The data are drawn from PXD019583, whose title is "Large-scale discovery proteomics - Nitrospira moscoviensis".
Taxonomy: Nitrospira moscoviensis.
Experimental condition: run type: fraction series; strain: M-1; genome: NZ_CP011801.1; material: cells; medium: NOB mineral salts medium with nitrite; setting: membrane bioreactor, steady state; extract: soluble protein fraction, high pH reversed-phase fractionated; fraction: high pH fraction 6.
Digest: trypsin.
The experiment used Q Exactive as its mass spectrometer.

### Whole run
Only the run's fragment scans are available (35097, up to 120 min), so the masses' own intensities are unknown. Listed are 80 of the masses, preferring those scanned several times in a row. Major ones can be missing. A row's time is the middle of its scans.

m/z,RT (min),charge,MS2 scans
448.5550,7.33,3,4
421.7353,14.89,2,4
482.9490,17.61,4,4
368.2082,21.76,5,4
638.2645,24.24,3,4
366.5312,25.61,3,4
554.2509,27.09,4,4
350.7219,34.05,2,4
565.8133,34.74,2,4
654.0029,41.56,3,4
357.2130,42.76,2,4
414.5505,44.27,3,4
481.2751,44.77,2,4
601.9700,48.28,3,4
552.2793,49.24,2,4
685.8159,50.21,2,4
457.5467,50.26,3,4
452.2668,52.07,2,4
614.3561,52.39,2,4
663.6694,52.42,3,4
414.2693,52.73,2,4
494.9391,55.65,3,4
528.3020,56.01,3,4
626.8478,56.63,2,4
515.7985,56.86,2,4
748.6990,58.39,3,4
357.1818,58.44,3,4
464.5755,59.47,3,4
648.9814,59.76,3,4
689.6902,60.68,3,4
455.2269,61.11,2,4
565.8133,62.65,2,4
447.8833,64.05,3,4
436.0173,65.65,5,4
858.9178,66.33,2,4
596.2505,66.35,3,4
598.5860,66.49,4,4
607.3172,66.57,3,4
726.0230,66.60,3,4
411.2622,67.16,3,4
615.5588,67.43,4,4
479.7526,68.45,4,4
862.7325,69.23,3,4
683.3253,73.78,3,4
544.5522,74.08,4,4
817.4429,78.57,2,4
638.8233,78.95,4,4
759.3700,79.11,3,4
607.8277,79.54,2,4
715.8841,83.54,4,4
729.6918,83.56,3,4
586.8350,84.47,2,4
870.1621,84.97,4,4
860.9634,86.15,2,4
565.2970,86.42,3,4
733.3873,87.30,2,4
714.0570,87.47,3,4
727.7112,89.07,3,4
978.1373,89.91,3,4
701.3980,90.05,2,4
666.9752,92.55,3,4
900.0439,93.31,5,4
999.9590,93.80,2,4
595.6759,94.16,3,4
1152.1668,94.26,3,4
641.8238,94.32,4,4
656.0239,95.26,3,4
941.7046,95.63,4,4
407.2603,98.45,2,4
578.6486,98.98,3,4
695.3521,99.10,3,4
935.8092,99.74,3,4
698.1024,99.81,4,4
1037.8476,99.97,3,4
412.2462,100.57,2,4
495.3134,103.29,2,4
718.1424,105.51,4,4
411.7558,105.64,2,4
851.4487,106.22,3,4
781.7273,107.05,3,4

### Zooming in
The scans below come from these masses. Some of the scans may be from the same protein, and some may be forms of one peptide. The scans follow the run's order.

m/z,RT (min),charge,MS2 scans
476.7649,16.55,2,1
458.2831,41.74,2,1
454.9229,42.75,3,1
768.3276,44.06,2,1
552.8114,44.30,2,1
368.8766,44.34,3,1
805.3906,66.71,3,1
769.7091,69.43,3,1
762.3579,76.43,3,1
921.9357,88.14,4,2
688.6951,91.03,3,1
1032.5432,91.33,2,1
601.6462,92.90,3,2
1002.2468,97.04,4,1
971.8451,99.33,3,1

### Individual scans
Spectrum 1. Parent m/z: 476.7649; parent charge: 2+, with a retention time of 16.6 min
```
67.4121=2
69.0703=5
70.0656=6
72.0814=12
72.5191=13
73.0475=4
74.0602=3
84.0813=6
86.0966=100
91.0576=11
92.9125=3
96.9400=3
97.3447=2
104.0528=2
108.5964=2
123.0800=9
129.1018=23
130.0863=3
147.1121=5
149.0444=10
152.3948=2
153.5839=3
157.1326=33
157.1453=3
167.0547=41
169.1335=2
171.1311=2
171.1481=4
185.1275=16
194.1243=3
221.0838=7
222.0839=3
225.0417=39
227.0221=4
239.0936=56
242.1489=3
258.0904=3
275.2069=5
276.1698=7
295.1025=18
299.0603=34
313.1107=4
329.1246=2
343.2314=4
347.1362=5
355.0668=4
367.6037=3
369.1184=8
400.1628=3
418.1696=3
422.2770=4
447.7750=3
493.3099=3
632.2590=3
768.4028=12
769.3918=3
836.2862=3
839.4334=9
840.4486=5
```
Plausible peptides: {"IAGSMAFKK": "99%"}
Source protein: Elongation factor G (fusA, A0A0K2GC98)
Assigned peaks: y1 +K (147.1121); y2 +K (275.2069); y3 +F (422.2770); y4 +A (493.3099); y7 +GSM (768.4028); y8 +A (839.4334); b2 +IA (185.1275); b3 +G (242.1489); y1-H2O (129.1018); y1-NH3 (130.0863); a2 (157.1326); internal AGSM (347.1362); K-NH3 immonium (84.0813); L/I immonium (86.0966); M immonium (104.0528)

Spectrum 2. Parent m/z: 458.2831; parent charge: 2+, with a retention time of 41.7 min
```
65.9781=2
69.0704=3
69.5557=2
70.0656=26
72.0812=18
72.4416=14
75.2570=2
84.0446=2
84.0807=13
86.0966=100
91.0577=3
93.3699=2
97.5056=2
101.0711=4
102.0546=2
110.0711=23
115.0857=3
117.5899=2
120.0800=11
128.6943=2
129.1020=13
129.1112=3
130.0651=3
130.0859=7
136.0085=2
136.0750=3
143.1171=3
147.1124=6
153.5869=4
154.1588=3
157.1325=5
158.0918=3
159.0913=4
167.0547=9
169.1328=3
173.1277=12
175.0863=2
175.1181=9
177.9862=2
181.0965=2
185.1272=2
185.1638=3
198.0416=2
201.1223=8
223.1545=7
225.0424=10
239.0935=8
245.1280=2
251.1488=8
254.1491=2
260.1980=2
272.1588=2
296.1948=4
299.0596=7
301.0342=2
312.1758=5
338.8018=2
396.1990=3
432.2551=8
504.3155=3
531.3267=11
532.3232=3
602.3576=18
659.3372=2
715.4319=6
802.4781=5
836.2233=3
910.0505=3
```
Plausible peptides: {"LSLAVSAVR": "99%"}
Source protein: Putative transcriptional regulator, MarR family (NITMOv2_2255, A0A0K2GCI3)
Assigned peaks: y1 +R (175.1181); y4 +SAV (432.2551); y5 +V (531.3267); y6 +A (602.3576); y7 +L (715.4319); y8 +S (802.4781); b2 +LS (201.1223); y1-NH3 (158.0918); b3-H2O (296.1948); a2 (173.1277); internal LA-CO (157.1325); internal LA (185.1272); internal SLA-H2O (254.1491); internal SLA (272.1588); V immonium (72.0812); L/I immonium (86.0966); R immonium (129.1112)

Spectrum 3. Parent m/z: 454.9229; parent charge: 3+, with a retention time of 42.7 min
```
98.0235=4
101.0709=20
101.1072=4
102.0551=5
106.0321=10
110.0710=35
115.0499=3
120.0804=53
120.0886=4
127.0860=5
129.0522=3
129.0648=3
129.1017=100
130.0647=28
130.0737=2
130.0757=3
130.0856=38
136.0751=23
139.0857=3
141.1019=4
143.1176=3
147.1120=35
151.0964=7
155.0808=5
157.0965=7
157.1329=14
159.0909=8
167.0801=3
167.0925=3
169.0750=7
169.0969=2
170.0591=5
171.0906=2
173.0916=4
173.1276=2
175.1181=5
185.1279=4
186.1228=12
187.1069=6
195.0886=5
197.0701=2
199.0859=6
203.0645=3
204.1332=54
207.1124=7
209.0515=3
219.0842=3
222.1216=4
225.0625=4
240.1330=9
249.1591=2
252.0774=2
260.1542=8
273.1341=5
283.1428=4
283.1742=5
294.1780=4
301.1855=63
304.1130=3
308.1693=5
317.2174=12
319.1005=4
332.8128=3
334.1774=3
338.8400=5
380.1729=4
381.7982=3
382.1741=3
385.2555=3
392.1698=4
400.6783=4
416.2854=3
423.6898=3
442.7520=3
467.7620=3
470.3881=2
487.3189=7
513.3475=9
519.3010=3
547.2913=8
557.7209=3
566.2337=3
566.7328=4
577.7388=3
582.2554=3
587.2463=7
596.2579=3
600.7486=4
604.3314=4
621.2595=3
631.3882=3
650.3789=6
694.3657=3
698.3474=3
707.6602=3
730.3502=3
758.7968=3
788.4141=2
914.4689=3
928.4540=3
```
Plausible peptides: {"EKLGHFYAVLGK isolated at M+1": "99%"}
Source protein: Elongation factor G (fusA, A0A0K2GC98)
Assigned peaks: y1 +K (147.1120); y2 +G (204.1332); y3 +L (317.2174); y4 +V (416.2854); y5 +A (487.3189); y6 +Y (650.3789); y8^2 +HF (467.7620); y1-H2O (129.1017); y1-NH3 (130.0856); y2-H2O (186.1228); y2-NH3 (187.1069); b2-H2O (240.1330); b5-H2O (547.2913); b6-H2O (694.3657); b8-H2O (928.4540); a1 (102.0551); internal LGH (308.1693); internal FYA (382.1741); K immonium (101.1072); H immonium (110.0710); F immonium (120.0804); Y immonium (136.0751)

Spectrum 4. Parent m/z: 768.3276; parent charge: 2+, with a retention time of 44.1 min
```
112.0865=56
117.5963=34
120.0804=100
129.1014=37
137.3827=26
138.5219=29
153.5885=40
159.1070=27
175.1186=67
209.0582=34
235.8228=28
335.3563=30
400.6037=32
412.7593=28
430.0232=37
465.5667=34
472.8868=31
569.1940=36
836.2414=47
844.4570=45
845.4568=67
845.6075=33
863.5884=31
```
Plausible peptides: no peptide assigned

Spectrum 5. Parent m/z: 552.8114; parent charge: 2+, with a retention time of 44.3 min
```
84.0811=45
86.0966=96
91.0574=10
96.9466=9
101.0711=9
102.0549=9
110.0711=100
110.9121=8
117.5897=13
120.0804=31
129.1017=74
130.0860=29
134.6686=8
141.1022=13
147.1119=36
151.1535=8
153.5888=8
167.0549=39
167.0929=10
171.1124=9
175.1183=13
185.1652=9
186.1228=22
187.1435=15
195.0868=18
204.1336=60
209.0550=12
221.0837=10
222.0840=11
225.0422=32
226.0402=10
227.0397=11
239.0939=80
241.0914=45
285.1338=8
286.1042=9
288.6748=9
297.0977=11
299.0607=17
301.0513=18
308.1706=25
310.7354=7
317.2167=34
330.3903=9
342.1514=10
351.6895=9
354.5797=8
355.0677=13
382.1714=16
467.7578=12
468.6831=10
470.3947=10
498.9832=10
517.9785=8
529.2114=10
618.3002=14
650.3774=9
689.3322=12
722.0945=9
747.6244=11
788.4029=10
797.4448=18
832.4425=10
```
Plausible peptides: {"LGHFYAVLGK": "99%"}
Source protein: Elongation factor G (fusA, A0A0K2GC98)
Assigned peaks: y1 +K (147.1119); y2 +G (204.1336); y3 +L (317.2167); y6 +YAV (650.3774); y7 +F (797.4448); y8^2 +H (467.7578); b2 +LG (171.1124); b3 +H (308.1706); b5 +FY (618.3002); b6 +A (689.3322); b7 +V (788.4029); y1-H2O (129.1017); y1-NH3 (130.0860); y2-H2O (186.1228); internal GHF (342.1514); internal FYA (382.1714); K-NH3 immonium (84.0811); L/I immonium (86.0966); H immonium (110.0711); F immonium (120.0804)

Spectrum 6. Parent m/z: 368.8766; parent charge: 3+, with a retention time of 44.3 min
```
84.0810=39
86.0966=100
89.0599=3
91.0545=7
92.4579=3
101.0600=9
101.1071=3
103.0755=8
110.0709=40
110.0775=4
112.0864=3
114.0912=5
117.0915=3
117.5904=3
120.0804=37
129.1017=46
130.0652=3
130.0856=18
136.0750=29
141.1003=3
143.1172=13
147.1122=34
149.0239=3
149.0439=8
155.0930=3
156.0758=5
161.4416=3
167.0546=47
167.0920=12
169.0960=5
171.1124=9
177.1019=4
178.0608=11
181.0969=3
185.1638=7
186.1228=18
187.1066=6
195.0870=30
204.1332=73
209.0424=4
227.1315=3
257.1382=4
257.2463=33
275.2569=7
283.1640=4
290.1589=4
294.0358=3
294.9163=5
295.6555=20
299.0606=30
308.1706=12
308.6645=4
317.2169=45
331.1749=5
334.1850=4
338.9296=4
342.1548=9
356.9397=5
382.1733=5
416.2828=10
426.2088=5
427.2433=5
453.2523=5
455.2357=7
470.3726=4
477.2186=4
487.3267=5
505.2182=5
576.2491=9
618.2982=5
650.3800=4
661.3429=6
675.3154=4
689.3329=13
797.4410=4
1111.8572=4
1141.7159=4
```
Same neutral mass as scan 5, in a different charge state and at about the same time. Recurring here: scan 5's b3, b5, b6, y1, y2, y3, y6 and y7.
Plausible peptides: {"LGHFYAVLGK": "99%"}
Source protein: Elongation factor G (fusA, A0A0K2GC98)
Assigned peaks: y1 +K (147.1122); y2 +G (204.1332); y3 +L (317.2169); y4 +V (416.2828); y5 +A (487.3267); y6 +Y (650.3800); y7 +F (797.4410); b2 +LG (171.1124); b3 +H (308.1706); b4 +F (455.2357); b5 +Y (618.2982); b6 +A (689.3329); y1-H2O (129.1017); y1-NH3 (130.0856); y2-H2O (186.1228); y2-NH3 (187.1066); b3-H2O (290.1589); a2 (143.1172); a4 (427.2433); a6 (661.3429); internal GH-CO (167.0920); internal GH (195.0870); internal GHF (342.1548); internal FYA (382.1733); internal GHFY (505.2182); K-NH3 immonium (84.0810); L/I immonium (86.0966); K immonium (101.1071); H immonium (110.0709); F immonium (120.0804); Y immonium (136.0750)

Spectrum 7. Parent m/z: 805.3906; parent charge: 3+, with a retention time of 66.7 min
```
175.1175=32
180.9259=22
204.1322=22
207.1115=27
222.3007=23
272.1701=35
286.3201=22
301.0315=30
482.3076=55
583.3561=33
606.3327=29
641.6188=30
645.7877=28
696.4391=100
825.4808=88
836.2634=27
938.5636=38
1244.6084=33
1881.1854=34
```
Plausible peptides: {"KQTGGHGQYGDC(cam)WLELTPLPR isolated at M+1": "85%"}
Source protein: Elongation factor G (fusA, A0A0K2GC98)
Assigned peaks: y1 +R (175.1175); y2 +P (272.1701); y4 +PL (482.3076); y5 +T (583.3561); y6 +L (696.4391); y7 +E (825.4808); y8 +L (938.5636)

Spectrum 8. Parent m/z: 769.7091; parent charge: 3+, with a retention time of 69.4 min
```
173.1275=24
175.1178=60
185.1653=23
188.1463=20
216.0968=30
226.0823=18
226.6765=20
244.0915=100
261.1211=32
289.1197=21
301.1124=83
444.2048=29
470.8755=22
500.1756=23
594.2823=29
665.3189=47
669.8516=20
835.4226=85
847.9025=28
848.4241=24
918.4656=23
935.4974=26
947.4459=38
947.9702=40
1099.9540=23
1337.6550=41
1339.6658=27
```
Plausible peptides: {"NEGISINELC(cam)DKVGLASSSASR": "90%"}
Source protein: Putative transcriptional regulator, MarR family (NITMOv2_2255, A0A0K2GCI3)
Assigned peaks: y1 +R (175.1178); y6 (594.2823); y7 +A (665.3189); y9 +GL (835.4226); b2 +NE (244.0915); b3 +G (301.1124); b2-H2O (226.0823); b16-H2O^2 (848.4241); a2 (216.0968); internal SINE (444.2048)

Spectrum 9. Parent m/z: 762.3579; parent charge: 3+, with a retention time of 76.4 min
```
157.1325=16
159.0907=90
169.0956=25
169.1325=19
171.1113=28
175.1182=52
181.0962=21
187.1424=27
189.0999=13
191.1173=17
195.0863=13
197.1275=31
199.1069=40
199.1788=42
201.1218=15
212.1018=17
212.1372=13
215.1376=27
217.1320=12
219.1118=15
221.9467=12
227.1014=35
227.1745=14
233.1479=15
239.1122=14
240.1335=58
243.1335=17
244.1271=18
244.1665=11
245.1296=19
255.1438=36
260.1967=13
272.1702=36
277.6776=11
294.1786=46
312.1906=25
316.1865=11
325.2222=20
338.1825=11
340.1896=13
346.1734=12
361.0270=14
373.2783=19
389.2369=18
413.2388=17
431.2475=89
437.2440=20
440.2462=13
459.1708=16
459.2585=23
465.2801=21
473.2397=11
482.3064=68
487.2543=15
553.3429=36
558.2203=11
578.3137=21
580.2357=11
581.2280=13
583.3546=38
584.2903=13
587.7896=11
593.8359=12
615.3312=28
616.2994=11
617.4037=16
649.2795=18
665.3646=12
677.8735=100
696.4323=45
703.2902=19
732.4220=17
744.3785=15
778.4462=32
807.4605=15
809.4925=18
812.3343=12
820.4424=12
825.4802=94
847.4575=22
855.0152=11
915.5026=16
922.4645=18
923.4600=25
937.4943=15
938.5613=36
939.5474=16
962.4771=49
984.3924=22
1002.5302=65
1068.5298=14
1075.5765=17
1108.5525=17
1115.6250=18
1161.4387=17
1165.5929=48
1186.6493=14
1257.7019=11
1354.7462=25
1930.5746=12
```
Plausible peptides: {"QTGGHGQYGDC(cam)WLELTPLPR": "90%"}
Source protein: Elongation factor G (fusA, A0A0K2GC98)
Assigned peaks: y1 +R (175.1182); y2 +P (272.1702); y4 +PL (482.3064); y5 +T (583.3546); y6 +L (696.4323); y7 +E (825.4802); y7^2 (413.2388); y8 +L (938.5613); b11 (1161.4387); y2-NH3 (255.1438); y4-NH3 (465.2801); y7-H2O (807.4605); b2-H2O (212.1018); b8-NH3 (812.3343); internal LTP-H2O (294.1786); internal LTP (312.1906); W immonium (159.0907)

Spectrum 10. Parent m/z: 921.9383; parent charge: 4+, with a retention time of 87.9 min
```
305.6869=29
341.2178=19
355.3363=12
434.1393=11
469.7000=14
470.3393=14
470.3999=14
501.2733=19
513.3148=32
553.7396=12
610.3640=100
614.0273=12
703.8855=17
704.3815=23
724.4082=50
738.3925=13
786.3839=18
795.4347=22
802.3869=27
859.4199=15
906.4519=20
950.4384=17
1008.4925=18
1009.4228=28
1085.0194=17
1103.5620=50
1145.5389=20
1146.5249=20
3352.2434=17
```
Plausible peptides: {"EYHHGWQAPLGIGNPSFFESYDEVQANPPIQR isolated at M+1": "55%"}
Source protein: Uncharacterized protein (NITMOv2_4145, A0A0K2GIT5), if the peptide is right
Assigned peaks: y4 (513.3148); y5 +P (610.3640); y5^2 (305.6869); y6 +N (724.4082); y7 +A (795.4347); b7^2 (469.7000); b8 +A (1009.4228); b9^2 +P (553.7396); internal LGIG (341.2178)

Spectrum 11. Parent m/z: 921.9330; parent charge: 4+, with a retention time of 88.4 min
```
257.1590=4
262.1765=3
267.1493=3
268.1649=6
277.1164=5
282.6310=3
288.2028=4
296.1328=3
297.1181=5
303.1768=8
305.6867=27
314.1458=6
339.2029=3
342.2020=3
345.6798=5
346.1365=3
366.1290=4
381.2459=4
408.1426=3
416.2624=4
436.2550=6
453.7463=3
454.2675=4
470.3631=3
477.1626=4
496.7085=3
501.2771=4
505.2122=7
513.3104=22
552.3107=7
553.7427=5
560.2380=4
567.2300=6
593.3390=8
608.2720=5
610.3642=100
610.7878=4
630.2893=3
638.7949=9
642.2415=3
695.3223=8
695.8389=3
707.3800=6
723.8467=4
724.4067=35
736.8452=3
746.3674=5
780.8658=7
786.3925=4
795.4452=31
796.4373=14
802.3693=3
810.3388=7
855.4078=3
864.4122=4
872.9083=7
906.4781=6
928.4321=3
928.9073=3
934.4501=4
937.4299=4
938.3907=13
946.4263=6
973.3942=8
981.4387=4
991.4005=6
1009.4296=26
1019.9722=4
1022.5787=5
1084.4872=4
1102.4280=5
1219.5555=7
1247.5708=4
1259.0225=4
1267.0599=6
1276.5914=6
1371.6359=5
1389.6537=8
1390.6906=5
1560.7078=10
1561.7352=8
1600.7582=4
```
Plausible peptides: {"EYHHGWQAPLGIGNPSFFESYDEVQANPPIQR isolated at M+1": "99%"}
Source protein: Uncharacterized protein (NITMOv2_4145, A0A0K2GIT5)
Assigned peaks: y2 +QR (303.1768); y3 +I (416.2624); y4 +P (513.3104); y4^2 (257.1590); y5 +P (610.3642); y5^2 (305.6867); y6 +N (724.4067); y7 +A (795.4452); y9 +VQ (1022.5787); b4 (567.2300); b6 +GW (810.3388); b7 +Q (938.3907); b8 +A (1009.4296); b8^2 (505.2122); b9^2 +P (553.7427); b10 +L (1219.5555); b11 +G (1276.5914); b11^2 (638.7949); b12 +I (1389.6537); b13^2 +G (723.8467); b14 +N (1560.7078); b14^2 (780.8658); b16^2 +PS (872.9083); b18^2 +FF (1019.9722); b19^2 +E (1084.4872); b22^2 +SYD (1267.0599); y5-NH3 (593.3390); y6-NH3 (707.3800); y8-NH3 (906.4781); y8-NH3^2 (453.7463); b8-H2O (991.4005); b8-NH3^2 (496.7085); b11-NH3^2 (630.2893); b12-H2O (1371.6359); b16-NH3^2 (864.4122); b17-H2O^2 (937.4299); internal PLG (268.1649); internal FE (277.1164); internal QAN (314.1458); internal PIQ (339.2029); internal SYD (366.1290); internal PLGI (381.2459); internal PPIQ (436.2550); internal PLGIGN (552.3107); internal PSFFE (608.2720)

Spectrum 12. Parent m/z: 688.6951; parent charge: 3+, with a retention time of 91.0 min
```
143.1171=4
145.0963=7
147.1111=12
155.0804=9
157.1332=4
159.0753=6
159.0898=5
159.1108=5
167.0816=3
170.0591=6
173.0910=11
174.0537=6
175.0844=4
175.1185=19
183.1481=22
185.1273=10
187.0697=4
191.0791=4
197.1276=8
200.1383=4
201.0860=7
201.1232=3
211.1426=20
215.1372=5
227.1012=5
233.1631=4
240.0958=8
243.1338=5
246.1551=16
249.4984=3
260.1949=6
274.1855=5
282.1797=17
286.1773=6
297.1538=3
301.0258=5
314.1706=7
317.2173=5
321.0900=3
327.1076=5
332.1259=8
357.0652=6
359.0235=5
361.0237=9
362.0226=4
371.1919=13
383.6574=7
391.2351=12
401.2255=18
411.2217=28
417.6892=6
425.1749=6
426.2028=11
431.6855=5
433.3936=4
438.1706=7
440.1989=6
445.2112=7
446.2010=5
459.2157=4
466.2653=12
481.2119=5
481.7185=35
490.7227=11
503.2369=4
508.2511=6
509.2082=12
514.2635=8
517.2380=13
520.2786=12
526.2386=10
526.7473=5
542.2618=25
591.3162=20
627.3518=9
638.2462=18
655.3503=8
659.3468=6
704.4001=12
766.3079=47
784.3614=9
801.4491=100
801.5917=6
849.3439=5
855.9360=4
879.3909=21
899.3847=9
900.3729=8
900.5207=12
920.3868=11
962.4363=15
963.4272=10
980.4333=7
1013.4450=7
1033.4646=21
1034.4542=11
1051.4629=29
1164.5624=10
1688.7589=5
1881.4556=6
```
Plausible peptides: {"ANDHAEQITALVPLAEMLK": "99%"}
Source protein: Elongation factor G (fusA, A0A0K2GC98)
Assigned peaks: y1 +K (147.1111); y2 +L (260.1949); y3 +M (391.2351); y4 +E (520.2786); y5 +A (591.3162); y6 +L (704.4001); y7 +P (801.4491); y7^2 (401.2255); y8 +V (900.5207); b4 (438.1706); b5 +A (509.2082); b6 +E (638.2462); b7 +Q (766.3079); b7^2 (383.6574); b8 +I (879.3909); b8^2 (440.1989); b9 +T (980.4333); b9^2 (490.7227); b10 +A (1051.4629); b10^2 (526.2386); b11 +L (1164.5624); b8-NH3^2 (431.6855); b9-H2O (962.4363); b9-NH3 (963.4272); b9-H2O^2 (481.7185); b10-H2O (1033.4646); b10-NH3 (1034.4542); b10-H2O^2 (517.2380); a5 (481.2119); internal TA-CO (145.0963); internal TA-H2O (155.0804); internal AL-CO (157.1332); internal TA (173.0910); internal PL-CO (183.1481); internal AL (185.1273); internal VP (197.1276); internal AE (201.0860); internal PL (211.1426); internal IT (215.1372); internal PLA (282.1797); internal LAE (314.1706); internal AEM (332.1259); internal EQI (371.1919); internal PLAE (411.2217); internal LAEM (445.2112); internal PLAEM (542.2618)

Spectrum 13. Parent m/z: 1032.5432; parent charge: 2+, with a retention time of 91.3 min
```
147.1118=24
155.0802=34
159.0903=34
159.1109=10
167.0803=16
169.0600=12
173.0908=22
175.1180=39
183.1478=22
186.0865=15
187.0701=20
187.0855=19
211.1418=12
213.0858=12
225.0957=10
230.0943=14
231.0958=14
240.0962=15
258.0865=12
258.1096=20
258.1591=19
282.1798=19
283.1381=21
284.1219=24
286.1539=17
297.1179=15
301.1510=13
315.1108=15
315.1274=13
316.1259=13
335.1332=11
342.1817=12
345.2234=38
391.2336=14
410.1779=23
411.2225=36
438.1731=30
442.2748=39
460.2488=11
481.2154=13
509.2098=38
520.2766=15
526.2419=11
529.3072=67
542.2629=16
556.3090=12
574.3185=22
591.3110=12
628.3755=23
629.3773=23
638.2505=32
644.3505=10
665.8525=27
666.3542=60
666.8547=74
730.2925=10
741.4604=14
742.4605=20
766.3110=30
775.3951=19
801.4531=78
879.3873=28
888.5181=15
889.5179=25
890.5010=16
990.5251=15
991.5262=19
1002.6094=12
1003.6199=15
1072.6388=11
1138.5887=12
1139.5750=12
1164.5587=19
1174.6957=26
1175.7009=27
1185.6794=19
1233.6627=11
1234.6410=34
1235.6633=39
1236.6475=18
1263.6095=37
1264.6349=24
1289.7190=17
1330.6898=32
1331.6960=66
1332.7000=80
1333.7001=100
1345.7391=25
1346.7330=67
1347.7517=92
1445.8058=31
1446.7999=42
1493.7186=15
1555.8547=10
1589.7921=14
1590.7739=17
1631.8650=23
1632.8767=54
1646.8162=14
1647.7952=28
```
The same neutral mass as scan 12, in a different charge state and at about the same time. The peaks in common include that scan's b8, b10^2, b11, y1, y3, y4, y5 and y7.
Plausible peptides: {"ANDHAEQITALVPLAEMLK": "99%"}
Source protein: Elongation factor G (fusA, A0A0K2GC98)
Assigned peaks: y1 +K (147.1118); y3 +ML (391.2336); y4 +E (520.2766); y5 +A (591.3110); y7 +PL (801.4531); y11 (1185.6794); y14 +EQI (1555.8547); b2 +AN (186.0865); b4 +DH (438.1731); b5 +A (509.2098); b6 +E (638.2505); b7 +Q (766.3110); b8 +I (879.3873); b10^2 +TA (526.2419); b11 +L (1164.5587); b12 +V (1263.6095); b2-NH3 (169.0600); a4 (410.1779); a5 (481.2154)

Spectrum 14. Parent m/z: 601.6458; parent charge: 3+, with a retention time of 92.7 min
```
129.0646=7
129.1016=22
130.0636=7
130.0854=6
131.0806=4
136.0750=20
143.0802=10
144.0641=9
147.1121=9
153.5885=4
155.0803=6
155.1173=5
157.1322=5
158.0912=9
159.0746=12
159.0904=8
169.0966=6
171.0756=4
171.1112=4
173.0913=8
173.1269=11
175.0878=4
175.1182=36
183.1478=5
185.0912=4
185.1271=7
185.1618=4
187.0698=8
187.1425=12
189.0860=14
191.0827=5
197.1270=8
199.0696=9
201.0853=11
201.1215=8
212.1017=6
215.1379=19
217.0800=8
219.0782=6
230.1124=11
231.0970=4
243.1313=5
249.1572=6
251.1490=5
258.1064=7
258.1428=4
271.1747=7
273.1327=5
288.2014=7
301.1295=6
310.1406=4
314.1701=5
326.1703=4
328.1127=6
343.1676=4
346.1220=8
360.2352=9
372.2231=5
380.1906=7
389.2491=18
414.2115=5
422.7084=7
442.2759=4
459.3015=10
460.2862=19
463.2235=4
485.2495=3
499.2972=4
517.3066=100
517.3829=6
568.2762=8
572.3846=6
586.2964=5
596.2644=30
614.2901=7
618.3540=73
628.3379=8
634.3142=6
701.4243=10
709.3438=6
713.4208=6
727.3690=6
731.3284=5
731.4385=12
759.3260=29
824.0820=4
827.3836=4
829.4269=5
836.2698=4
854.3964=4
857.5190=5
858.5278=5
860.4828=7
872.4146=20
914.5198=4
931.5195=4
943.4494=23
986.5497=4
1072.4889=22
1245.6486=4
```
Plausible peptides: {"DTELHYLAELTGATLR": "99%"}
Source protein: Uncharacterized protein (NITMOv2_4145, A0A0K2GIT5)
Assigned peaks: y1 +R (175.1182); y2 +L (288.2014); y3 +T (389.2491); y4 +A (460.2862); y5 +G (517.3066); y6 +T (618.3540); y7 +L (731.4385); y8 +E (860.4828); y9 +A (931.5195); b2 +DT (217.0800); b3 +E (346.1220); b5 +LH (596.2644); b6 +Y (759.3260); b7 +L (872.4146); b8 +A (943.4494); b9 +E (1072.4889); y1-NH3 (158.0912); y2-NH3 (271.1747); y3-NH3 (372.2231); y4-H2O (442.2759); y5-H2O (499.2972); y7-H2O (713.4208); b2-H2O (199.0696); b3-H2O (328.1127); b7-H2O (854.3964); b8-H2O^2 (463.2235); a2 (189.0860); a6 (731.3284); internal GA (129.0646); internal TG-CO (131.0806); internal AT-H2O (155.0803); internal LA-CO (157.1322); internal TG (159.0746); internal AT (173.0913); internal LA (185.1271); internal LT-CO (187.1425); internal LT-H2O (197.1270); internal AE (201.0853); internal TGA-H2O (212.1017); internal LT (215.1379); internal TGA (230.1124); internal TE (231.0970); internal EL (243.1313); internal LH (251.1490); internal HY-CO (273.1327); internal HY (301.1295); internal LAE (314.1701); internal ELH (380.1906); internal LHY (414.2115); internal HYLA (485.2495); Y immonium (136.0750)
Probably mixed in: LSMADALEAVGHDVHAAATGTEGVELVGKR [z=5] - b2 (201.1215); y3 (360.2352); y4 (459.3015); y5 (572.3846); y6 (701.4243); y8 (857.5190)

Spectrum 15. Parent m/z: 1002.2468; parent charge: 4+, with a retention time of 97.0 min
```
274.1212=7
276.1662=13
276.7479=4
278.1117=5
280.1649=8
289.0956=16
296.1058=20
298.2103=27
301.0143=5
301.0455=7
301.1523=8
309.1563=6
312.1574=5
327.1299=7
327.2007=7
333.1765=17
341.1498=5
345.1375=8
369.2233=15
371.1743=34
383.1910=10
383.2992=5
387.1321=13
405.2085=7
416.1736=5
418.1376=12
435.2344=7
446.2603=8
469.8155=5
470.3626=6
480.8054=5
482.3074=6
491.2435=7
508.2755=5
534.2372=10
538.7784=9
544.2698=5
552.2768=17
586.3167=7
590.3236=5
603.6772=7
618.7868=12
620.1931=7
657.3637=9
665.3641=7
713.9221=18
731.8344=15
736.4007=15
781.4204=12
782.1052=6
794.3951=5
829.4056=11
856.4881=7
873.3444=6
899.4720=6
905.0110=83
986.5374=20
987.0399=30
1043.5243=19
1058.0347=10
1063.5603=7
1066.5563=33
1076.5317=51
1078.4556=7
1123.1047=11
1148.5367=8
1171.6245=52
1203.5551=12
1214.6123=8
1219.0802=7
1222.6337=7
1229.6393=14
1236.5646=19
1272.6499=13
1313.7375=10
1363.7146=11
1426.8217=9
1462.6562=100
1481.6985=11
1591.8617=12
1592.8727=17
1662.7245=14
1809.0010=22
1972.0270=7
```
Plausible peptides: {"LKDTQAGDTLC(cam)QESDPIC(cam)YPGLDLPRPVLSFAIDAK isolated at M+2": "90%"}
Source protein: Elongation factor G (fusA, A0A0K2GC98)
Assigned peaks: y3 +DAK (333.1765); y4 +I (446.2603); y12 (1313.7375); y13 +L (1426.8217); y13^2 (713.9221); y16^2 +GLD (856.4881); y17 +P (1809.0010); y17^2 (905.0110); y17^3 (603.6772); y18^2 +Y (986.5374); y19^2 +C(cam) (1066.5563); y20^2 +I (1123.1047); y21^2 +P (1171.6245); y21^3 (781.4204); y23^2 +SD (1272.6499); b5 (586.3167); b6 +A (657.3637); b8 +GD (829.4056); b10 +TL (1043.5243); b11 +C(cam) (1203.5551); b15 (1662.7245); y19-NH3^2 (1058.0347); internal DTQ-H2O (327.1299); internal DTQ (345.1375); internal PIC(cam) (371.1743); internal PGLD (383.1910); internal DTQA (416.1736); internal C(cam)QE (418.1376); internal PIC(cam)Y (534.2372); y18^2+i (987.0399)

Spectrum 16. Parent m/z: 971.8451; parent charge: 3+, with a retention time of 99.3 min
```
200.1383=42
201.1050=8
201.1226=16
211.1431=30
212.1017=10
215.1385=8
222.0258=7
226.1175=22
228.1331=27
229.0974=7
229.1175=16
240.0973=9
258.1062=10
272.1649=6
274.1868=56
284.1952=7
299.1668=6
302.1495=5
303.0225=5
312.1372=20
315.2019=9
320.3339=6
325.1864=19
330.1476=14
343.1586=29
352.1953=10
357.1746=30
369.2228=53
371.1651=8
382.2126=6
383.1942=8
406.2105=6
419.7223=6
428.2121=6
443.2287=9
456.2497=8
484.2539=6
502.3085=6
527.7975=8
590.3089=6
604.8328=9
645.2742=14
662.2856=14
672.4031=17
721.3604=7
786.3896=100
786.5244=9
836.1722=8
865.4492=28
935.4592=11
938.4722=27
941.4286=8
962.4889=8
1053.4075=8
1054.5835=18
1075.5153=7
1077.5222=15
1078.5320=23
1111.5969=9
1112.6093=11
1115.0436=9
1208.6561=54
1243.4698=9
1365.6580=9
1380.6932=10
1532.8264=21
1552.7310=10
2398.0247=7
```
Plausible peptides: {"KQLDC(cam)PPVPMTLPLNPGPGIDAVLDVR isolated at M+1": "90%"}
Source protein: Elongation factor G (fusA, A0A0K2GC98)
Assigned peaks: y2 +VR (274.1868); y6 (672.4031); y10 (1054.5835); y10^2 (527.7975); y11 +G (1111.5969); y12 +P (1208.6561); y12^2 (604.8328); y15 +PLN (1532.8264); b8 (938.4722); b12 (1380.6932); internal GPG (212.1017); internal AVL (284.1952); internal PMT-H2O (312.1372); internal PLN (325.1864); internal PMT (330.1476); internal QLD (357.1746); internal PMTL (443.2287); y11+i (1112.6093)

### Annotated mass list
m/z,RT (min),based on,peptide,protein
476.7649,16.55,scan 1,IAGSMAFKK,fusA
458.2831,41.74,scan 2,LSLAVSAVR,"Putative transcriptional regulator, MarR family (A0A0K2GCI3)"
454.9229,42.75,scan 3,EKLGHFYAVLGK isolated at M+1,fusA
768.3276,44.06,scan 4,no label,-
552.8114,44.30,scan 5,LGHFYAVLGK,fusA
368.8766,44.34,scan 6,LGHFYAVLGK,fusA
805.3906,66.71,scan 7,KQTGGHGQYGDC(cam)WLELTPLPR isolated at M+1,fusA
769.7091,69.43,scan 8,NEGISINELC(cam)DKVGLASSSASR,"Putative transcriptional regulator, MarR family (A0A0K2GCI3)"
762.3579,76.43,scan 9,QTGGHGQYGDC(cam)WLELTPLPR,fusA
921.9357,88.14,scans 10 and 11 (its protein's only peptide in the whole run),EYHHGWQAPLGIGNPSFFESYDEVQANPPIQR isolated at M+1,Uncharacterized protein (A0A0K2GIT5) (rests on one peptide)
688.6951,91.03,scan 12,ANDHAEQITALVPLAEMLK,fusA
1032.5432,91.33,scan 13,ANDHAEQITALVPLAEMLK,fusA
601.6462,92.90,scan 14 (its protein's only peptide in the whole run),DTELHYLAELTGATLR,Uncharacterized protein (A0A0K2GIT5) (rests on one peptide)
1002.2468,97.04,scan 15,LKDTQAGDTLC(cam)QESDPIC(cam)YPGLDLPRPVLSFAIDAK isolated at M+2,fusA
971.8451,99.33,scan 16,KQLDC(cam)PPVPMTLPLNPGPGIDAVLDVR isolated at M+1,fusA

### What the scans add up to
- Scans 1, 3, 5, 6, 7, 9, 12, 13, 15 and 16: 8 peptides of Elongation factor G (fusA, A0A0K2GC98). These scans cover residues 152-178, 350-361, 380-415, 498-518, 583-591 and 635-653 of its 700 residues.
- Scans 2 and 8: 2 peptides of Putative transcriptional regulator, MarR family (NITMOv2_2255, A0A0K2GCI3). These scans cover residues 8-16 and 36-57 of its 112 residues.
- Scans 11 and 14: 2 peptides of Uncharacterized protein (NITMOv2_4145, A0A0K2GIT5). These scans cover residues 303-318 and 364-395 of its 458 residues. Scan 10 may belong here too.